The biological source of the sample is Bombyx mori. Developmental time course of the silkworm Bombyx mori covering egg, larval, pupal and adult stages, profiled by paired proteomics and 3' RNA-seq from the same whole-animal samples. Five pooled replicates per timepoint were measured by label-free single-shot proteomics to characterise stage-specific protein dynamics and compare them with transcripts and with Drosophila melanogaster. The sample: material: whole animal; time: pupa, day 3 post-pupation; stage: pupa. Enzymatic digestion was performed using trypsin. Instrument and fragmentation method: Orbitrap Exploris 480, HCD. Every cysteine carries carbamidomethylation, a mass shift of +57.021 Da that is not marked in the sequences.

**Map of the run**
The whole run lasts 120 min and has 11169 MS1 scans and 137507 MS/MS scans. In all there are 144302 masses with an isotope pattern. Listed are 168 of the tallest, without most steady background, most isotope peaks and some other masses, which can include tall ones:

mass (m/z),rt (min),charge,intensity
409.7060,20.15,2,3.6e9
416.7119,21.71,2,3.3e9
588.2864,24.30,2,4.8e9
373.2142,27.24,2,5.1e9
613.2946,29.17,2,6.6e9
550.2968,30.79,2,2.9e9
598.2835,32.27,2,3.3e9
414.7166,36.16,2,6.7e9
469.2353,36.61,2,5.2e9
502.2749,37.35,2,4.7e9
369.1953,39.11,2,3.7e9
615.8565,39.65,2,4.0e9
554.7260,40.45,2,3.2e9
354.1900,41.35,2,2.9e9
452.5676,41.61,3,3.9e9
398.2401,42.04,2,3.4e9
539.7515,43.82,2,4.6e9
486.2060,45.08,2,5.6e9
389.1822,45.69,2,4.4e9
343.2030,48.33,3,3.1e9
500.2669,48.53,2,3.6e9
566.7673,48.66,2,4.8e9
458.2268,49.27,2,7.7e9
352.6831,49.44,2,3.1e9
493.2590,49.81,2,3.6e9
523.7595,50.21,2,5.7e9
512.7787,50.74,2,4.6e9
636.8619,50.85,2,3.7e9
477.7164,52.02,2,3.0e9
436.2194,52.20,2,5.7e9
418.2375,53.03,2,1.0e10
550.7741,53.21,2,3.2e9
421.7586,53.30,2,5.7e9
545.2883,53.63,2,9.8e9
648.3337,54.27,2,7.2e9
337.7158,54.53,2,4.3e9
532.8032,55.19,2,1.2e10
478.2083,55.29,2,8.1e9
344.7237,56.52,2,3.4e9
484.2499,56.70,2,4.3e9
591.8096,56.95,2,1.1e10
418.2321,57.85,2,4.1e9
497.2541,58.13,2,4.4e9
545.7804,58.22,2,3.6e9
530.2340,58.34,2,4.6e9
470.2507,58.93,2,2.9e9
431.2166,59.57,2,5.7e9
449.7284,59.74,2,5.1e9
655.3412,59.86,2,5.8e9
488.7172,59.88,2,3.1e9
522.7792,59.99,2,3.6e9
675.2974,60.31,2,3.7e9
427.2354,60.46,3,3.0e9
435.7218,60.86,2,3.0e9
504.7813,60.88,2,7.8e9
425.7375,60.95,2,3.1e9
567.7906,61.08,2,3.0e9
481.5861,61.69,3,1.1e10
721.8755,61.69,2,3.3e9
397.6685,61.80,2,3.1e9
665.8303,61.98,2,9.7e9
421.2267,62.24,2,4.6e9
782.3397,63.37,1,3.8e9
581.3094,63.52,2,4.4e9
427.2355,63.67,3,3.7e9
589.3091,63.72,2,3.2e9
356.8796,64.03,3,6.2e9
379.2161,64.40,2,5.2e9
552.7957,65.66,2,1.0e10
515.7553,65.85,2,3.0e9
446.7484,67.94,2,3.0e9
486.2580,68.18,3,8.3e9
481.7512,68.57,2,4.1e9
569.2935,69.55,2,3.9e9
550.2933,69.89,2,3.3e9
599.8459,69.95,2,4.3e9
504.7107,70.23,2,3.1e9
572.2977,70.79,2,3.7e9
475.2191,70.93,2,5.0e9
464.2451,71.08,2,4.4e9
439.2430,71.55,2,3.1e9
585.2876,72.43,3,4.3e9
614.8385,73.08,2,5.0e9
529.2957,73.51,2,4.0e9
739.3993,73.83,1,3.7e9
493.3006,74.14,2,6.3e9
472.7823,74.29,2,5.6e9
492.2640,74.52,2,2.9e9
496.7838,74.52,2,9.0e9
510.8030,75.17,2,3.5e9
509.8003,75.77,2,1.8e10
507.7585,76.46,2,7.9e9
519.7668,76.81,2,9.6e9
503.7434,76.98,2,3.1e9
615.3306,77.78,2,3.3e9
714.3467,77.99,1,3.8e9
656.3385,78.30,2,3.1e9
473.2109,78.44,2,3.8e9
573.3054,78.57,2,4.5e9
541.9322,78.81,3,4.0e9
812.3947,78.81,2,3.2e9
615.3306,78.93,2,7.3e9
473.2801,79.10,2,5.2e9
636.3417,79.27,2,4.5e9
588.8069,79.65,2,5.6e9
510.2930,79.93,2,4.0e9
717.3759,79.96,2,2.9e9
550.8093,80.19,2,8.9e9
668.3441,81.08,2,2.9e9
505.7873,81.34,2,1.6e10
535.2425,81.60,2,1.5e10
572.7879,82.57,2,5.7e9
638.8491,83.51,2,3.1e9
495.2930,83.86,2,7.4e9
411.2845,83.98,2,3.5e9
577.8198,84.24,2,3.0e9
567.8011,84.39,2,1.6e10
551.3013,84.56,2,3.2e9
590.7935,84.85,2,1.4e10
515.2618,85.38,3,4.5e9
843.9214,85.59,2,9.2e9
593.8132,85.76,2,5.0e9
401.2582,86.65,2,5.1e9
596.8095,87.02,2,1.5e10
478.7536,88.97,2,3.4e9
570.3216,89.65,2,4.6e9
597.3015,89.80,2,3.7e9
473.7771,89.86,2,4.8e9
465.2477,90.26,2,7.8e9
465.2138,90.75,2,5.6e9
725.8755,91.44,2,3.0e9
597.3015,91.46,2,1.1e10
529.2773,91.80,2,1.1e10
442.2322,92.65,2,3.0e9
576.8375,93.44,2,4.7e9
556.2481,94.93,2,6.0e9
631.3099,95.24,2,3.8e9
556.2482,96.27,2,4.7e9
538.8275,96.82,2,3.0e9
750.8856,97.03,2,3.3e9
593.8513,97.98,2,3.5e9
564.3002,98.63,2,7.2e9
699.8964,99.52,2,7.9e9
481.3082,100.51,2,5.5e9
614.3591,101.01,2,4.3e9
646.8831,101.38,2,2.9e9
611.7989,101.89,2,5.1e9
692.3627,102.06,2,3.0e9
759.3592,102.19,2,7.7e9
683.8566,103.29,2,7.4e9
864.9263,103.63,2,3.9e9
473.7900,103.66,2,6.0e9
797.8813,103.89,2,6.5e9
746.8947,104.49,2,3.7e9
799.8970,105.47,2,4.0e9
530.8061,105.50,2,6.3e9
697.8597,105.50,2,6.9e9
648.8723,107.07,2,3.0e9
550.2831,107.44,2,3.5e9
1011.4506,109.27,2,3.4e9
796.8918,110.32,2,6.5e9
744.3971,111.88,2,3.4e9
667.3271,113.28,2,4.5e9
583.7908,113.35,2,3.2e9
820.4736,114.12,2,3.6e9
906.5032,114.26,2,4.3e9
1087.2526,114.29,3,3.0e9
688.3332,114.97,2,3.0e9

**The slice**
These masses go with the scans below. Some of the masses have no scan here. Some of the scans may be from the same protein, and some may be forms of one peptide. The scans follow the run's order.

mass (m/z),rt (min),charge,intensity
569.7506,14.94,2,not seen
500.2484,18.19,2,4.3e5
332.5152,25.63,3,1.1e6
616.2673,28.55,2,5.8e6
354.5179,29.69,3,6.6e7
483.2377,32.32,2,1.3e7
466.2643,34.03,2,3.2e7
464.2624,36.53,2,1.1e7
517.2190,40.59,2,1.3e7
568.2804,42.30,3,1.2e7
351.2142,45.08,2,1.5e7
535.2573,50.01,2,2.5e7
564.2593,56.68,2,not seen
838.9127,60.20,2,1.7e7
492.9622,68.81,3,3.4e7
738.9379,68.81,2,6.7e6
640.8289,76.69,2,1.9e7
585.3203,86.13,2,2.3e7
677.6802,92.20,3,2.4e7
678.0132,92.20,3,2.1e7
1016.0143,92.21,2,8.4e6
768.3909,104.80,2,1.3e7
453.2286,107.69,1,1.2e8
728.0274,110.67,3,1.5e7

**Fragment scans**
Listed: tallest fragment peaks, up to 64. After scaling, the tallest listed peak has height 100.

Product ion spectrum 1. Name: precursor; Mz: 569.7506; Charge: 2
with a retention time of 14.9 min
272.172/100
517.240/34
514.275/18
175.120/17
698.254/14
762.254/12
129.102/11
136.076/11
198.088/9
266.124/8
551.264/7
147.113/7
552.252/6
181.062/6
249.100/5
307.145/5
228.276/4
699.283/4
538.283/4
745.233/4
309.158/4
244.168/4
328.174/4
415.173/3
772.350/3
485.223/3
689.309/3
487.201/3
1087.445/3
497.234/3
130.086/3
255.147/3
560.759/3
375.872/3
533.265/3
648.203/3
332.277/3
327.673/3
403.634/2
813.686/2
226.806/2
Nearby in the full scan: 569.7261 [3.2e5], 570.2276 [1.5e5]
Best candidate: none found

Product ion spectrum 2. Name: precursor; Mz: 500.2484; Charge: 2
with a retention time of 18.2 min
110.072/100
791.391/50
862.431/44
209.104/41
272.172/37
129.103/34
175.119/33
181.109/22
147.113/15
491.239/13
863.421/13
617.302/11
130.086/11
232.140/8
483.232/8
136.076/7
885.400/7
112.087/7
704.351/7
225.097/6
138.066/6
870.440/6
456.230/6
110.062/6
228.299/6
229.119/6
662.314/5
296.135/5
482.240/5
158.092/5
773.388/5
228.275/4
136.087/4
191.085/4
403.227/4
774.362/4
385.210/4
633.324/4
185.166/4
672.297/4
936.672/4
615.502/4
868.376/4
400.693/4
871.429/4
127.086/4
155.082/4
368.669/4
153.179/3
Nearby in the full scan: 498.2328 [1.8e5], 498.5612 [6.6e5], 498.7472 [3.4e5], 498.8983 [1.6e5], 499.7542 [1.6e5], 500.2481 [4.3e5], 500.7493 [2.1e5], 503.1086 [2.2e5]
Best candidate: HASATEVER (99%)
Source protein: DNAJ9 (DNAJ9, Q2F608)
Fragment assignments: imm(H) at 110.072, imm(R-NH3) at 112.087, y1-NH3 at 158.092, y1 at 175.119, a2 at 181.109, b2 at 209.104, int EV at 229.119, b3 at 296.135, y3 at 403.227, parent-H2O²⁺ at 491.239, y5 at 633.324, y6 at 704.351, y7-H2O at 773.388, y7-NH3 at 774.362, y7 at 791.391, y8 at 862.431

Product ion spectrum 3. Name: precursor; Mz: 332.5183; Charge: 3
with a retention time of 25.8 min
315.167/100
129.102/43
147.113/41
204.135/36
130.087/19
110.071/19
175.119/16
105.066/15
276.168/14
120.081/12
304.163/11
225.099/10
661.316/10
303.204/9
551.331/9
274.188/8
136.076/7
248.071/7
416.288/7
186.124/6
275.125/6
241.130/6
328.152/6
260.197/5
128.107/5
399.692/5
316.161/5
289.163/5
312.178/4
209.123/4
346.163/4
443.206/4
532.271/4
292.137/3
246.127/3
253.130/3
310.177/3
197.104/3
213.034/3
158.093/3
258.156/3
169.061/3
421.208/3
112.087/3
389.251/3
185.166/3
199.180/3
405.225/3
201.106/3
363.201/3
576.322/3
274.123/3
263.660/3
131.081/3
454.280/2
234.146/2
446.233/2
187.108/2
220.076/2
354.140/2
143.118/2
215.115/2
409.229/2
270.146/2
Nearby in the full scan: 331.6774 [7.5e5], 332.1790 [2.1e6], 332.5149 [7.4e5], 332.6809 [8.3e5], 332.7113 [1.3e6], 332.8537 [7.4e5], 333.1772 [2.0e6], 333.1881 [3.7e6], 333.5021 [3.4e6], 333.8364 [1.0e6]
Best candidate: HHAVLQYK (60%)
Source protein: FHA domain-containing protein (A0A8R2HPT0), if the peptide is right
Fragment assignments: imm(H) at 110.071, y1-H2O at 129.102, y1-NH3 at 130.087, imm(Y) at 136.076, y1 at 147.113, b2 at 275.125, y2 at 310.177, b3-H2O at 328.152, b3 at 346.163, y3-NH3 at 421.208

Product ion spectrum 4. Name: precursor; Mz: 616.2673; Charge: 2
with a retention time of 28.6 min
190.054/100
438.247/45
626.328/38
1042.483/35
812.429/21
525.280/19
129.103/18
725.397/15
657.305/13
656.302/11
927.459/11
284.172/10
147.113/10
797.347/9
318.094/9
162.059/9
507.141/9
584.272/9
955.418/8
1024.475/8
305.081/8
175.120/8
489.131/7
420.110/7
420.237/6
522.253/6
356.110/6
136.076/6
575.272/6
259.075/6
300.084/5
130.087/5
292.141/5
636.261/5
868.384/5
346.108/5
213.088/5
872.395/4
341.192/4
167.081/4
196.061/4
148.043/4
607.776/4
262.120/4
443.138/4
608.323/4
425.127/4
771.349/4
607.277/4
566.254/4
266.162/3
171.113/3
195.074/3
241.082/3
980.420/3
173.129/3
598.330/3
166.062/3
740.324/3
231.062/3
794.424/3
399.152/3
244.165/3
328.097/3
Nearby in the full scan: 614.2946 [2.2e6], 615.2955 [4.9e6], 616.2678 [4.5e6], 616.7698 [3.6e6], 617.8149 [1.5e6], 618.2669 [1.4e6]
Best candidate: [+42.0106]-M[+15.9949]DDSVTSPGHK (99%)
Source protein: Coiled-coil domain-containing protein 6 (A0A8R2R6V8)
Fragment assignments: y1-H2O at 129.103, y1-NH3 at 130.087, y1 at 147.113, a1 at 162.059, b1 at 190.054, int DD at 231.062, b2-CH4SO at 241.082, y2-H2O at 266.162, y2 at 284.172, int PGH at 292.141, int DDS-H2O at 300.084, b2 at 305.081, int DDS at 318.094, y3 at 341.192, b3-CH4SO at 356.110, b3 at 420.110, y4-H2O at 420.237, y4 at 438.247, b4-H2O at 489.131, b4 at 507.141, y5 at 525.280, parent-CH4SO²⁺ at 584.272, y6-H2O at 608.323, y6 at 626.328, y7 at 725.397, y8-H2O at 794.424, y8 at 812.429, y9 at 927.459, y10-H2O at 1024.475, y10 at 1042.483

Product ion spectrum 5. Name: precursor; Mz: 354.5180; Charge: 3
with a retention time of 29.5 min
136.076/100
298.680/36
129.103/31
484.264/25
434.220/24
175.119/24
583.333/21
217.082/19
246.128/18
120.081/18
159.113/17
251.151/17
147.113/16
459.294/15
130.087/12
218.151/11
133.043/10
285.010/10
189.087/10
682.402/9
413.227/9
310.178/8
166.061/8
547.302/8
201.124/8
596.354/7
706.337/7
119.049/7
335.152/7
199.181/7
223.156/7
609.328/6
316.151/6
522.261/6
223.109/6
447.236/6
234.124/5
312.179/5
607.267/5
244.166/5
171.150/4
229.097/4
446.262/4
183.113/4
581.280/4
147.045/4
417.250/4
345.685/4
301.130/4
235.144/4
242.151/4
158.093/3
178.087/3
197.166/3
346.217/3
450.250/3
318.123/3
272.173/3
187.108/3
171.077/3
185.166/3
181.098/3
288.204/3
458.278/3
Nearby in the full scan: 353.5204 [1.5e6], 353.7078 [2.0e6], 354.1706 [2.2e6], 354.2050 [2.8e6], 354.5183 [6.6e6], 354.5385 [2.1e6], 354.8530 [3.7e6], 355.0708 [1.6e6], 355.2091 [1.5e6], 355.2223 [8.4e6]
Best candidate: YSEVVATHR (99%)
Source protein: Serine protease K12H4.7 (A0A8R2R9G7)
Fragment assignments: imm(Y) at 136.076, y1-NH3 at 158.093, y1 at 175.119, a2 at 223.109, y4-NH3²⁺ at 234.124, y2 at 312.179, int SEV at 316.151, y3 at 413.227, y4 at 484.264, y5 at 583.333, y6 at 682.402

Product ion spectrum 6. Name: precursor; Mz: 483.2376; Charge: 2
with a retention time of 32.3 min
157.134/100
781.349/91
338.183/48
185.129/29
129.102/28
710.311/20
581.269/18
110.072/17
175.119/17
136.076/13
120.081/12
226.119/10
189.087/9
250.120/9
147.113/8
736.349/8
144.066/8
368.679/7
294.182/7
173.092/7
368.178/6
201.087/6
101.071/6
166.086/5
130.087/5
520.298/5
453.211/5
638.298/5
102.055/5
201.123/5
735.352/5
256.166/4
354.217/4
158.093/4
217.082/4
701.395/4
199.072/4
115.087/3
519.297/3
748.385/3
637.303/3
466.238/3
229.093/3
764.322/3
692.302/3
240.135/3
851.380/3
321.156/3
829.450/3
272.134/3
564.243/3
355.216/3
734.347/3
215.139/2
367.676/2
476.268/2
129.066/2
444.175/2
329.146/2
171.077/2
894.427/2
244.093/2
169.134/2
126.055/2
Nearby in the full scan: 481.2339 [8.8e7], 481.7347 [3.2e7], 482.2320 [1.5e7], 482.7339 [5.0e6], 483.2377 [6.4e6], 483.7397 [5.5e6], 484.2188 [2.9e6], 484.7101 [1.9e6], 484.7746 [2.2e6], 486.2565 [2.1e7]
Best candidate: AIAEQDYR (99%)
Source protein: RNA-binding protein Luc7-like 2 (A0A8R2AI08)
Fragment assignments: imm(Q) at 101.071, imm(E) at 102.055, imm(Y) at 136.076, a2 at 157.134, y1-NH3 at 158.093, int AE-CO at 173.092, y1 at 175.119, b2 at 185.129, int AE at 201.087, int QD at 244.093, b3 at 256.166, y2-NH3 at 321.156, int AEQ at 329.146, y2 at 338.183, int AEQD at 444.175, y3 at 453.211, y4-NH3 at 564.243, y4 at 581.269, y5-H2O at 692.302, y5 at 710.311, y6-NH3 at 764.322, y6 at 781.349, y7 at 894.427

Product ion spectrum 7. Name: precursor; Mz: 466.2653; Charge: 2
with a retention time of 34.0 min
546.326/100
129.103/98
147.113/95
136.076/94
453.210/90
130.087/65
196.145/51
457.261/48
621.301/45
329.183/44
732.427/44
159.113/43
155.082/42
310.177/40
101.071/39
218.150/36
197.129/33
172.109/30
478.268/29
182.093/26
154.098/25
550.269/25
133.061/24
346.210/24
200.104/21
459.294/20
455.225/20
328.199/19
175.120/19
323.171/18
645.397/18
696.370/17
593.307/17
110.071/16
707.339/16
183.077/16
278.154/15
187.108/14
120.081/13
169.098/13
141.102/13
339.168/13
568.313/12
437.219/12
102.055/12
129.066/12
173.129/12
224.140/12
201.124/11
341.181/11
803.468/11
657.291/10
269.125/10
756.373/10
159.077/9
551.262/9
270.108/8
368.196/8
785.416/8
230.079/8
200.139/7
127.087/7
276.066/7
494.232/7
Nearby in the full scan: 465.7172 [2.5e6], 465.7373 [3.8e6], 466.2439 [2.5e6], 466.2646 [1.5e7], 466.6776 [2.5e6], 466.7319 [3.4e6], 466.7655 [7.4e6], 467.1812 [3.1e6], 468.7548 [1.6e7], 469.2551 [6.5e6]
Best candidate: QASVSIQAK (99%)
Source protein: Coiled-coil domain-containing protein 6 (A0A8R2R6V8)
Fragment assignments: a1 at 101.071, y1-H2O at 129.103, y1-NH3 at 130.087, y1 at 147.113, int AS at 159.077, int SV-CO at 159.113, int SV-H2O at 169.098, a2 at 172.109, b2-H2O at 182.093, b2-NH3 at 183.077, int SV at 187.108, b2 at 200.104, y2-H2O at 200.139, y2-NH3 at 201.124, y2 at 218.150, b3-H2O at 269.125, b3-NH3 at 270.108, y3-H2O at 328.199, y3-NH3 at 329.183, y3 at 346.210, b4-H2O at 368.196, b5-H2O at 455.225, parent-H2O²⁺ at 457.261, y4 at 459.294, y5 at 546.326, b6-H2O at 568.313, y6 at 645.397, b7-H2O at 696.370, y7 at 732.427, b8 at 785.416, y8 at 803.468

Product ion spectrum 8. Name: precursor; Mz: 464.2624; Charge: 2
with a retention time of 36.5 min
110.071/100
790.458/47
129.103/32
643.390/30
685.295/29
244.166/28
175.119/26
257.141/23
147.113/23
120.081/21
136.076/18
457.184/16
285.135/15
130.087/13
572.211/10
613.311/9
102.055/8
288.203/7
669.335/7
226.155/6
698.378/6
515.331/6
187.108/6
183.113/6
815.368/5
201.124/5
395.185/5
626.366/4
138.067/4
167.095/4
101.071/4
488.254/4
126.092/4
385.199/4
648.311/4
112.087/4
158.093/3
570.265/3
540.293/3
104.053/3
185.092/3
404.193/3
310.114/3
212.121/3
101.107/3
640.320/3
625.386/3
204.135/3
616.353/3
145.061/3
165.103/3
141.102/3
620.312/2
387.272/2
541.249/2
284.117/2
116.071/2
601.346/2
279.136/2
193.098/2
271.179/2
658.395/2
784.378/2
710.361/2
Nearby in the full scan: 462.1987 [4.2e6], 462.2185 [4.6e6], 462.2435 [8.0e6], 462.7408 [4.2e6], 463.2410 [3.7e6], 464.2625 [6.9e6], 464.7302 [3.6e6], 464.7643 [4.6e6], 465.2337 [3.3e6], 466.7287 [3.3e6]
Best candidate: HFQQVLR (99%)
Source protein: DNAJ9 (DNAJ9, Q2F608)
Fragment assignments: imm(Q) at 101.071, imm(H) at 110.071, imm(R-NH3) at 112.087, imm(F) at 120.081, y1-NH3 at 158.093, y1 at 175.119, a2 at 257.141, y2-NH3 at 271.179, b2 at 285.135, y2 at 288.203, a3 at 385.199, y3 at 387.272, b3-H2O at 395.185, int FQQ at 404.193, y4 at 515.331, b4 at 541.249, y5-NH3 at 626.366, b5 at 640.320, y5 at 643.390, y6 at 790.458

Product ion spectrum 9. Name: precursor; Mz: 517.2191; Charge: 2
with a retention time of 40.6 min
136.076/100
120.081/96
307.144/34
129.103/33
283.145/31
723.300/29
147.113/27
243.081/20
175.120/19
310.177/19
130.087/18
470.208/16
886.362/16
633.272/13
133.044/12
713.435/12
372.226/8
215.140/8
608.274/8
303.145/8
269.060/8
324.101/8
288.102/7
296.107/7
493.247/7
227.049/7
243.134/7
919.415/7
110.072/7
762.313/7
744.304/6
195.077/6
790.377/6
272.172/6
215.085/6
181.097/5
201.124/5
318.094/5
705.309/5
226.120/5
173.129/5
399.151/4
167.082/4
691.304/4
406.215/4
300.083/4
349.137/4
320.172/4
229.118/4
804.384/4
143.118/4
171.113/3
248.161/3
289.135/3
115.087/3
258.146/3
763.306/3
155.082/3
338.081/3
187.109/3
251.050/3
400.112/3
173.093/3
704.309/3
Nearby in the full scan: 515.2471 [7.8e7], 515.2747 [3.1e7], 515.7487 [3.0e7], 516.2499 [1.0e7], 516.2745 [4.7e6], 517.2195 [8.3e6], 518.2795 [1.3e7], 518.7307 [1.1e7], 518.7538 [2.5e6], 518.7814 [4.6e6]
Best candidate: FYDDSVCK (99%)
Source protein: RNA-binding protein Luc7-like 2 (A0A8R2AI08)
Fragment assignments: imm(F) at 120.081, y1-H2O at 129.103, y1-NH3 at 130.087, imm(C(cam)) at 133.044, imm(Y) at 136.076, y1 at 147.113, int SV at 187.109, a2 at 283.145, y2-H2O at 289.135, int DDS-H2O at 300.083, y2 at 307.144, int DDS at 318.094, y3 at 406.215, y4 at 493.247, y5 at 608.274, y6 at 723.300, y7 at 886.362

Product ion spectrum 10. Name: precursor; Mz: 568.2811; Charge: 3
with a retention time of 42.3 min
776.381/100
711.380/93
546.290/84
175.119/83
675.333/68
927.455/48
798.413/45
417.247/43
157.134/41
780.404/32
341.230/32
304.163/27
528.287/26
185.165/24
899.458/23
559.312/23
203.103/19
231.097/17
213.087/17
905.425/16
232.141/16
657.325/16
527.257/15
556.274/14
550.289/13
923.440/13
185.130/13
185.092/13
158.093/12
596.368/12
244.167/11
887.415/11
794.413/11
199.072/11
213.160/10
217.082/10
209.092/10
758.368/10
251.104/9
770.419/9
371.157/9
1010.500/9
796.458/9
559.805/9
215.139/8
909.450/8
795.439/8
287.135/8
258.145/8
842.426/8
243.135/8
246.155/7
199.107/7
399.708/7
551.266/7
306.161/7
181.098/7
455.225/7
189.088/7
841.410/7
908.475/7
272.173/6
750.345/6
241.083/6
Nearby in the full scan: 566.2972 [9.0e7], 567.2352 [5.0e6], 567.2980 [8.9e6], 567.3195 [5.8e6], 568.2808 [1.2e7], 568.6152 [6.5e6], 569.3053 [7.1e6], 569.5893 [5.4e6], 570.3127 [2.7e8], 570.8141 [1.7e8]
Best candidate: AIRPTGDSETEELER (99%)
Source protein: Serine protease K12H4.7 (A0A8R2R9G7)
Fragment assignments: a2 at 157.134, y1-NH3 at 158.093, y1 at 175.119, int PT-H2O at 181.098, b2 at 185.130, int SE-CO at 189.088, int SE-H2O at 199.072, int PT at 199.107, int ET-CO at 203.103, int ET-H2O at 213.087, int EL-CO at 215.139, int SE at 217.082, int ET at 231.097, int EL at 243.135, y2-NH3 at 287.135, y2 at 304.163, b3 at 341.230, int PTGD at 371.157, b8²⁺ at 399.708, y3 at 417.247, b9-H2O²⁺ at 455.225, y4 at 546.290, y5-H2O at 657.325, y5 at 675.333, b7 at 711.380, y6-H2O at 758.368, a8 at 770.419, y6 at 776.381, b8-H2O at 780.404, b8 at 798.413, y7-H2O at 887.415, a9 at 899.458, y7 at 905.425, b9-H2O at 909.450, b9 at 927.455, b10-H2O at 1010.500

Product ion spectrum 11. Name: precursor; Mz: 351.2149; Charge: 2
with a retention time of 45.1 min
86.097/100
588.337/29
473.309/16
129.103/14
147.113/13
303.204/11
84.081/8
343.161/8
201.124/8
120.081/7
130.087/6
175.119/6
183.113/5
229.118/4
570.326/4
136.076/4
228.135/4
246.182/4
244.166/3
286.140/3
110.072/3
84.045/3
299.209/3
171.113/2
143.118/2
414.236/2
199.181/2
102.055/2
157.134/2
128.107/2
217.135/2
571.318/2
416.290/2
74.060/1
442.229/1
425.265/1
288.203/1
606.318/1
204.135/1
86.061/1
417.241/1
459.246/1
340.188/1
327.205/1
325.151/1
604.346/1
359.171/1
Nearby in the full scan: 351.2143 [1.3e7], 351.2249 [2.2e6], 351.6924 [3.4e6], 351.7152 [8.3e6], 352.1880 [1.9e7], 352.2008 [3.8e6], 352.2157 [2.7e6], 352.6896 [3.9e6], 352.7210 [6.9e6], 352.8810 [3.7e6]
Best candidate: LGAAELK (65%)
Source protein: FHA domain-containing protein (A0A8R2HPT0), if the peptide is right
Fragment assignments: imm(E-H2O) at 84.045, imm(K-NH3) at 84.081, imm(L/I) at 86.097, imm(E) at 102.055, y1-H2O at 129.103, y1-NH3 at 130.087, a2 at 143.118, y1 at 147.113, b2 at 171.113, a5 at 414.236, b5 at 442.229, y6-H2O at 570.326, y6-NH3 at 571.318, y6 at 588.337

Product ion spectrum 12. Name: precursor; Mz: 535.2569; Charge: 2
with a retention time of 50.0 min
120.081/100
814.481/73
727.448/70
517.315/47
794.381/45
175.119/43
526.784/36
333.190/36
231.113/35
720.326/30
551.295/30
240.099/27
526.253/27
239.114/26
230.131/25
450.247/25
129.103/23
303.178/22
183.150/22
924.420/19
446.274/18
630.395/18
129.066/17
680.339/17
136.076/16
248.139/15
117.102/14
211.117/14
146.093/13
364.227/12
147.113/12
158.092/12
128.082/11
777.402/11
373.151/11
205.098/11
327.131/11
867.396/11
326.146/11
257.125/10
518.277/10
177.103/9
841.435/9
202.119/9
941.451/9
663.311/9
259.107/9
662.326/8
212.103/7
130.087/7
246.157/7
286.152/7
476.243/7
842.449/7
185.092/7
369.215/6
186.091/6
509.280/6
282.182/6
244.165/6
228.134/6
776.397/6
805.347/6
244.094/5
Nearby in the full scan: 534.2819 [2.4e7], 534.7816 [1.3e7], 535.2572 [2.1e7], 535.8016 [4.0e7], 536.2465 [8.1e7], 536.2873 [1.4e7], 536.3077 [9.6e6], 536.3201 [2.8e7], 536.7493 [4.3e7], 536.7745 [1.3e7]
Best candidate: QFNETFGAR (99%)
Source protein: Coiled-coil domain-containing protein 6 (A0A8R2R6V8)
Fragment assignments: imm(F) at 120.081, y1-NH3 at 158.092, y1 at 175.119, y2 at 246.157, a2 at 248.139, b2-NH3 at 259.107, y3-NH3 at 286.152, y3 at 303.178, b3-NH3 at 373.151, y4 at 450.247, parent-H2O²⁺ at 526.253, y5 at 551.295, y6-H2O at 662.326, y6-NH3 at 663.311, y6 at 680.339, y7 at 794.381, y8-NH3 at 924.420, y8 at 941.451
Further peaks fit a co-eluting peptide: QQSPIAISAR [z=2] - b2 at 257.125, y3 at 333.190, y4 at 446.274, y5 at 517.315, y6 at 630.395, y7 at 727.448, y8 at 814.481

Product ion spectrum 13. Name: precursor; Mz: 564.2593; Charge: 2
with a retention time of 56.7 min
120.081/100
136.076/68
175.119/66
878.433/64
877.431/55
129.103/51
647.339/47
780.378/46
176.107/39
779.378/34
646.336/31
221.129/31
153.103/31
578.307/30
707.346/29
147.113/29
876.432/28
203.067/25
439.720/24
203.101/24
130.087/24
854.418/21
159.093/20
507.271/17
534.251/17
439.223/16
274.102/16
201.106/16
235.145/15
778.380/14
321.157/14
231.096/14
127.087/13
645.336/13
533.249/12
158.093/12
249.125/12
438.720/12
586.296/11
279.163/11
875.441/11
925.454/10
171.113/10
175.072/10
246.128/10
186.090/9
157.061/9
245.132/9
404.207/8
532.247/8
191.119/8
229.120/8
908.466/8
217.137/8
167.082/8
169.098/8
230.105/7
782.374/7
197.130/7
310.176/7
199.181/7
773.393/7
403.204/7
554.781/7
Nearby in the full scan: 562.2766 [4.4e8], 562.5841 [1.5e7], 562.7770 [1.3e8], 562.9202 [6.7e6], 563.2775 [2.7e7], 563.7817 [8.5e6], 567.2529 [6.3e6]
Best candidate: SDAFEAGQFR (95%)
Source protein: Serine protease K12H4.7 (A0A8R2R9G7)
Fragment assignments: imm(F) at 120.081, y1-NH3 at 158.093, a2 at 175.072, y1 at 175.119, b2 at 203.067, b3 at 274.102, y4 at 507.271, y5 at 578.307, y6 at 707.346, y7 at 854.418, y8 at 925.454

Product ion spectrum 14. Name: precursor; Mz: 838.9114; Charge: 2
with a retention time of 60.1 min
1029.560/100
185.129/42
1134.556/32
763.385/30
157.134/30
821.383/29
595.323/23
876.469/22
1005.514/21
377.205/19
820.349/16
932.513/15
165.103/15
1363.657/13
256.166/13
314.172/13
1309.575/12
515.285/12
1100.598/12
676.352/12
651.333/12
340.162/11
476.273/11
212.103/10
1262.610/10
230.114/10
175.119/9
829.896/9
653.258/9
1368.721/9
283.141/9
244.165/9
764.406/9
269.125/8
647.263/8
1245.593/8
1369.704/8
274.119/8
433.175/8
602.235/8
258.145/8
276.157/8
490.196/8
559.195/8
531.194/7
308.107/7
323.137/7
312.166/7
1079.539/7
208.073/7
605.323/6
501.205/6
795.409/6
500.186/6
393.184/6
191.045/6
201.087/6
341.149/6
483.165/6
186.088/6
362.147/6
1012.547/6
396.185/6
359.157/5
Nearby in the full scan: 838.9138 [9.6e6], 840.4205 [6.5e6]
Best candidate: LAETQEELSAEVTEK (90%)
Source protein: RNA-binding protein Luc7-like 2 (A0A8R2AI08)
Fragment assignments: a2 at 157.134, b2 at 185.129, y2-H2O at 258.145, y2 at 276.157, b3 at 314.172, int ETQ-H2O at 341.149, int ETQ at 359.157, y3 at 377.205, y4 at 476.273, y6 at 676.352, y7 at 763.385, y8 at 876.469, y9 at 1005.514, y10 at 1134.556, y11-NH3 at 1245.593, y11 at 1262.610, y12 at 1363.657

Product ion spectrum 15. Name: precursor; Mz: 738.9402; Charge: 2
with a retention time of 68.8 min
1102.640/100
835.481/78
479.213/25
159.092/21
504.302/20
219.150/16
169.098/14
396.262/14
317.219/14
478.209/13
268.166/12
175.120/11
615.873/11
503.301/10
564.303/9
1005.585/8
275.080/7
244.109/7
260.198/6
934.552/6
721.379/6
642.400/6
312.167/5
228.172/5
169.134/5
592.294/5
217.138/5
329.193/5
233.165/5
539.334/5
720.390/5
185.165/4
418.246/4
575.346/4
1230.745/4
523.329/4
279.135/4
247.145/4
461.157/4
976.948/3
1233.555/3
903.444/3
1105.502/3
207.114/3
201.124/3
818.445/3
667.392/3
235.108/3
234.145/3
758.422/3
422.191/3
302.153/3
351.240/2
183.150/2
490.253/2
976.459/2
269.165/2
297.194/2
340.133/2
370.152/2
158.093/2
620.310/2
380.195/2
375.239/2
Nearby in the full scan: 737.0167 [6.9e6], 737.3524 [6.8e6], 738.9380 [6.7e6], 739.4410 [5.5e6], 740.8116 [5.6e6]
Best candidate: FVKPAVPAGAPLPGR (99%)
Source protein: Coiled-coil domain-containing protein 6 (A0A8R2R6V8)
Fragment assignments: y1-NH3 at 158.093, int PA at 169.098, y1 at 175.120, a2 at 219.150, int VK at 228.172, b2 at 247.145, int PAV at 268.166, int KPA at 297.194, y3-NH3 at 312.167, y3 at 329.193, b3 at 375.239, int VKPA at 396.262, y9²⁺ at 418.246, y11²⁺ at 503.301, y5 at 539.334, y13²⁺ at 615.873, b6 at 642.400, y7 at 667.392, y9 at 835.481, y10 at 934.552, y11 at 1005.585, y12 at 1102.640, y13 at 1230.745

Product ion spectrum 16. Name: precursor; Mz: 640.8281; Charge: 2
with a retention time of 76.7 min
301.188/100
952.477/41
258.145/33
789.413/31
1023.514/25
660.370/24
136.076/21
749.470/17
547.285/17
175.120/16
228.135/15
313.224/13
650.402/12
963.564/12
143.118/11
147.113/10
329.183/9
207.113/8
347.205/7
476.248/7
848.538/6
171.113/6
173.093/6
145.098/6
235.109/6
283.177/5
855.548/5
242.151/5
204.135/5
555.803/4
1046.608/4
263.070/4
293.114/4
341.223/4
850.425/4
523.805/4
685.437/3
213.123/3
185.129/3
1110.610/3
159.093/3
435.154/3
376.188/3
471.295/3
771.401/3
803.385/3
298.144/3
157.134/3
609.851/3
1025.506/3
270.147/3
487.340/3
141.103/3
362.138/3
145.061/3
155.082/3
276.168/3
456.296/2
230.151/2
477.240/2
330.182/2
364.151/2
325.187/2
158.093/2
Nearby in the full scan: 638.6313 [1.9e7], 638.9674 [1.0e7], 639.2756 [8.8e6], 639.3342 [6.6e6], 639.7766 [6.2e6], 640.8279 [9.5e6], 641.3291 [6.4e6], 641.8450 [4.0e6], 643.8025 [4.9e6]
Best candidate: SGLAYELAEATR (99%)
Source protein: Serine protease K12H4.7 (A0A8R2R9G7)
Fragment assignments: imm(Y) at 136.076, int GL-CO at 143.118, b2 at 145.061, int AT-CO at 145.098, int AT-H2O at 155.082, int LA-CO at 157.134, y1-NH3 at 158.093, int GL at 171.113, int AT at 173.093, y1 at 175.120, int LA at 185.129, int AY-CO at 207.113, a3 at 230.151, int AY at 235.109, int GLA at 242.151, b3 at 258.145, y2 at 276.168, int YE at 293.114, a4 at 301.188, b4 at 329.183, y3-NH3 at 330.182, y3 at 347.205, int AYE at 364.151, y4 at 476.248, y5 at 547.285, y6 at 660.370, y7-H2O at 771.401, y7 at 789.413, y8 at 952.477, y9 at 1023.514

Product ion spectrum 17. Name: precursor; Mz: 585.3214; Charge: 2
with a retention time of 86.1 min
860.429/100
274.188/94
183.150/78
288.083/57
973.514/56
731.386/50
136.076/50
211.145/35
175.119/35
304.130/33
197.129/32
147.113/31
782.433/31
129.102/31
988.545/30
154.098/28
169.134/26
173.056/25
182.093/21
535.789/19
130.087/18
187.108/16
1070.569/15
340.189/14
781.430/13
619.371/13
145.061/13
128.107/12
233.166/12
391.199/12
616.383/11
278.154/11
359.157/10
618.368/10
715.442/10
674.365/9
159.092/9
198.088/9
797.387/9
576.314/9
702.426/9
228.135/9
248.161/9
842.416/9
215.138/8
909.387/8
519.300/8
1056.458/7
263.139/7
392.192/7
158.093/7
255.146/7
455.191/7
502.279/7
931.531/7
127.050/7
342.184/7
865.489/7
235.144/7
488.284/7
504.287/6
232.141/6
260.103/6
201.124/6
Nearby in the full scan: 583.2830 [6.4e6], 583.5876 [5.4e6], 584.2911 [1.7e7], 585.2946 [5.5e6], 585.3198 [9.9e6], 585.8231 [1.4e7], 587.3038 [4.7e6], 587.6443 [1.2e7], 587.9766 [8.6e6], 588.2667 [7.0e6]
Best candidate: VPIEGWVDVR (99%)
Source protein: Serine protease K12H4.7 (A0A8R2R9G7)
Fragment assignments: y1-NH3 at 158.093, imm(W) at 159.092, a2 at 169.134, y1 at 175.119, b2 at 197.129, y2 at 274.188, int PIE at 340.189, y4 at 488.284, y9²⁺ at 535.789, parent-H2O²⁺ at 576.314, y5 at 674.365, y6 at 731.386, b7 at 781.430, y7-H2O at 842.416, y7 at 860.429, y8 at 973.514, y9 at 1070.569

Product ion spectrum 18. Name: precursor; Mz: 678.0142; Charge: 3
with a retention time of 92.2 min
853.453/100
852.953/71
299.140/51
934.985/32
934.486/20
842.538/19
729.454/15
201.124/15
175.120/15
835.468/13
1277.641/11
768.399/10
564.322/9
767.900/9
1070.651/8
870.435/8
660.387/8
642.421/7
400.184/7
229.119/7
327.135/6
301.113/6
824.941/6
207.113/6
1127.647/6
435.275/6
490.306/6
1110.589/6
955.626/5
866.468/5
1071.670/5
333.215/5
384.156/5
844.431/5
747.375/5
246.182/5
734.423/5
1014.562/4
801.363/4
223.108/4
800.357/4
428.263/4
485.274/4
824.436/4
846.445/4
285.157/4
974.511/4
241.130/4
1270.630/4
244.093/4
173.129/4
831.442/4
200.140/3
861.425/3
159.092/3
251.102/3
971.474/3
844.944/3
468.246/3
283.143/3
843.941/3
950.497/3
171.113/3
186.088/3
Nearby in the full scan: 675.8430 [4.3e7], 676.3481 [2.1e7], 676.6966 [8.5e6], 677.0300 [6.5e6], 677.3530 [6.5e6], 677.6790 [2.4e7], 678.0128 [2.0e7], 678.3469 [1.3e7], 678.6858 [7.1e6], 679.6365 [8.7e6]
Best candidate: YYGLTRPTEDTGLEFLR picked at isotope +1 (99%)
Source protein: Serine protease K12H4.7 (A0A8R2R9G7)
Fragment assignments: y1 at 175.120, a2 at 299.140, b2 at 327.135, b3 at 384.156, int GLTR at 428.263, y3 at 435.275, y4 at 564.322, y6 at 734.423, y13²⁺ at 767.900, y13²⁺ M+1 at 768.399, y14²⁺ at 824.436, y14²⁺ M+1 at 824.941, y7 at 835.468, y15-H2O²⁺ at 843.941, y15-NH3²⁺ at 844.431, y15²⁺ at 852.953, y15²⁺ M+1 at 853.453, y16²⁺ at 934.486, y16²⁺ M+1 at 934.985, y8 at 950.497, y11 at 1277.641

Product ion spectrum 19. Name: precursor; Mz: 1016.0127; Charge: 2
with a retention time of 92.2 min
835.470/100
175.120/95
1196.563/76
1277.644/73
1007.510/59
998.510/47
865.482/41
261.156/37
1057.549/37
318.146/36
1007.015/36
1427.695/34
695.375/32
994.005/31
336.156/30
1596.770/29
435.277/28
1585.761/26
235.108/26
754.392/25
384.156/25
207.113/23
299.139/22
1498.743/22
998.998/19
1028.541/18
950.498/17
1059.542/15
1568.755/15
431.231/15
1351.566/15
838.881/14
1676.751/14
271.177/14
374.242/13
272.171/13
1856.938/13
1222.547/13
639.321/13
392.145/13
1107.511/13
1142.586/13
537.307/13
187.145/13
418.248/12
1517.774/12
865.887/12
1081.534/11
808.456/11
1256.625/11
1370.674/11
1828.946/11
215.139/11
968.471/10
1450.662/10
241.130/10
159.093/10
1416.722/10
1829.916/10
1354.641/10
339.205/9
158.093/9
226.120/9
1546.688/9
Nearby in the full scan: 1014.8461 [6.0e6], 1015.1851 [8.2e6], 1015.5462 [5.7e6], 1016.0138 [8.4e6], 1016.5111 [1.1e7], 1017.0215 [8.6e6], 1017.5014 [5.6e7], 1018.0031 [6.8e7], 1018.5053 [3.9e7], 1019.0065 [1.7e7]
Best candidate: YYGLTRPTEDTGLEFLR (90%)
Source protein: Serine protease K12H4.7 (A0A8R2R9G7)
Fragment assignments: y1-NH3 at 158.093, y1 at 175.120, int LT-CO at 187.145, int LT at 215.139, y2-NH3 at 271.177, a2 at 299.139, b3 at 384.156, y3-NH3 at 418.248, y3 at 435.277, y11²⁺ at 639.321, b6 at 754.392, y7 at 835.470, y8 at 950.498, parent-H2O²⁺ at 1007.015, parent-NH3²⁺ at 1007.510, b9 at 1081.534, b10 at 1196.563, y11 at 1277.644, b12 at 1354.641, y12-NH3 at 1416.722, y13-NH3 at 1517.774, a14 at 1568.755, b14 at 1596.770

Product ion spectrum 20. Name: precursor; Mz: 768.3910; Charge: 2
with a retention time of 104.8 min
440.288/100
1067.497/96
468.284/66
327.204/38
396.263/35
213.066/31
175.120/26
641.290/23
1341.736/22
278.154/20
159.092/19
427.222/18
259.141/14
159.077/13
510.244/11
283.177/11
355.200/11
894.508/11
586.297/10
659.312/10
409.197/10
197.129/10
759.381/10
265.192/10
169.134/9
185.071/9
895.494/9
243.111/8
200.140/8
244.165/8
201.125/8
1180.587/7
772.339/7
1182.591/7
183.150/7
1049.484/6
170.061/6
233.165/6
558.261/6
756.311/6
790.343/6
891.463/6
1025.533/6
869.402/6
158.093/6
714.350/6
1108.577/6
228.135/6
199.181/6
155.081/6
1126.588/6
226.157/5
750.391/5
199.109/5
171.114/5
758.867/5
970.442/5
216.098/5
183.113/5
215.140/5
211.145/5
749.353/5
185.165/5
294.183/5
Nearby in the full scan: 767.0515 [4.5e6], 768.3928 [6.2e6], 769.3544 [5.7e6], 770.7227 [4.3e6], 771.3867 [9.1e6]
Best candidate: not identified

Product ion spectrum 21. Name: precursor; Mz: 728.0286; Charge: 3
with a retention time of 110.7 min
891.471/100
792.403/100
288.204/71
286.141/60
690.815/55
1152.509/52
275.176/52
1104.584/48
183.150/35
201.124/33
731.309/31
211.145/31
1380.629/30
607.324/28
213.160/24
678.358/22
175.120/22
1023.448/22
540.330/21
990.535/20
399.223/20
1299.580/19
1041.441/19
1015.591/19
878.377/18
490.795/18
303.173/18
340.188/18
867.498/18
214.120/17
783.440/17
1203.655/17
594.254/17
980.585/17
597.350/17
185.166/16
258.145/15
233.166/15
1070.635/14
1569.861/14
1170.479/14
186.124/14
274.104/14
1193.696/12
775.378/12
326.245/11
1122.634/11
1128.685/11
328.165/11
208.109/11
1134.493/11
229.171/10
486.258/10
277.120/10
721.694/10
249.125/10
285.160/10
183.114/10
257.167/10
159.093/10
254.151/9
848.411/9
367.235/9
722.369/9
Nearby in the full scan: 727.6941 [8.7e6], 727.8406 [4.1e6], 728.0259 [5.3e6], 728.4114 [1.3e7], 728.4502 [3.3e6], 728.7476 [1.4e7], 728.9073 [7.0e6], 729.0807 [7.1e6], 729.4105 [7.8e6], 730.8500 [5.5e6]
Best candidate: QPFLTTIPLEYFHQMCR picked at isotope +1 (99%)
Source protein: Serine protease K12H4.7 (A0A8R2R9G7)
Fragment assignments: y1 at 175.120, b2-H2O at 208.109, y4 at 594.254, y10²⁺ at 690.815, parent-H2O³⁺ at 721.694, y5 at 731.309, b7-H2O at 783.440, y13²⁺ at 848.411, y6 at 878.377, y7 at 1041.441, b10-H2O at 1122.634, y8 at 1170.479, y10 at 1380.629

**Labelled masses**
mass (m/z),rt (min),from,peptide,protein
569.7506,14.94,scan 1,not assigned,-
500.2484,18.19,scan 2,HASATEVER,DNAJ9
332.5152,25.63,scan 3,HHAVLQYK (uncertain),"FHA domain-containing protein (A0A8R2HPT0), if the peptide is right"
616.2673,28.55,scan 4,[+42.0106]-M[+15.9949]DDSVTSPGHK,Coiled-coil domain-containing protein 6 (A0A8R2R6V8)
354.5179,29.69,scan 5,YSEVVATHR,Serine protease K12H4.7 (A0A8R2R9G7)
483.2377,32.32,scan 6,AIAEQDYR,RNA-binding protein Luc7-like 2 (A0A8R2AI08)
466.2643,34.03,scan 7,QASVSIQAK,Coiled-coil domain-containing protein 6 (A0A8R2R6V8)
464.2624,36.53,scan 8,HFQQVLR,DNAJ9
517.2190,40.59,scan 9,FYDDSVCK,RNA-binding protein Luc7-like 2 (A0A8R2AI08)
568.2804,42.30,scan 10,AIRPTGDSETEELER,Serine protease K12H4.7 (A0A8R2R9G7)
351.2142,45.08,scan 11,LGAAELK (uncertain),"FHA domain-containing protein (A0A8R2HPT0), if the peptide is right"
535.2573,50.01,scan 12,QFNETFGAR,Coiled-coil domain-containing protein 6 (A0A8R2R6V8)
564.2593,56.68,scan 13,SDAFEAGQFR,Serine protease K12H4.7 (A0A8R2R9G7)
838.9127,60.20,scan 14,LAETQEELSAEVTEK,RNA-binding protein Luc7-like 2 (A0A8R2AI08)
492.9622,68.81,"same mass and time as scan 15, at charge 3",FVKPAVPAGAPLPGR,Coiled-coil domain-containing protein 6 (A0A8R2R6V8)
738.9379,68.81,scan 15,FVKPAVPAGAPLPGR,Coiled-coil domain-containing protein 6 (A0A8R2R6V8)
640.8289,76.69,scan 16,SGLAYELAEATR,Serine protease K12H4.7 (A0A8R2R9G7)
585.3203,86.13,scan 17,VPIEGWVDVR,Serine protease K12H4.7 (A0A8R2R9G7)
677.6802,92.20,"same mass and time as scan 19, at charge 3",YYGLTRPTEDTGLEFLR,Serine protease K12H4.7 (A0A8R2R9G7)
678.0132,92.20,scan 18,YYGLTRPTEDTGLEFLR picked at isotope +1,Serine protease K12H4.7 (A0A8R2R9G7)
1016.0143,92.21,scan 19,YYGLTRPTEDTGLEFLR,Serine protease K12H4.7 (A0A8R2R9G7)
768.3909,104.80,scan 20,not assigned,-
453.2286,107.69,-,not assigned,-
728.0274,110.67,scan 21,QPFLTTIPLEYFHQMCR picked at isotope +1,Serine protease K12H4.7 (A0A8R2R9G7)

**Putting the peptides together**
- Scans 2 and 8: 2 peptides of DNAJ9 (DNAJ9, Q2F608). These scans cover residues 249-255 and 430-438 of its 515 residues.
- Scans 4, 7, 12 and 15: 4 peptides of Coiled-coil domain-containing protein 6 (A0A8R2R6V8). These scans cover residues 1-11, 77-85, 316-324 and 368-382 of its 405 residues.
- Scans 5, 10, 13, 16, 17, 18, 19 and 21: 7 peptides of Serine protease K12H4.7 (A0A8R2R9G7). These scans cover residues 40-49, 93-104, 114-130, 150-159, 324-332, 365-381 and 451-465 of its 504 residues.
- Scans 6, 9 and 14: 3 peptides of RNA-binding protein Luc7-like 2 (A0A8R2AI08). These scans cover residues 30-37, 108-122 and 167-174 of its 352 residues.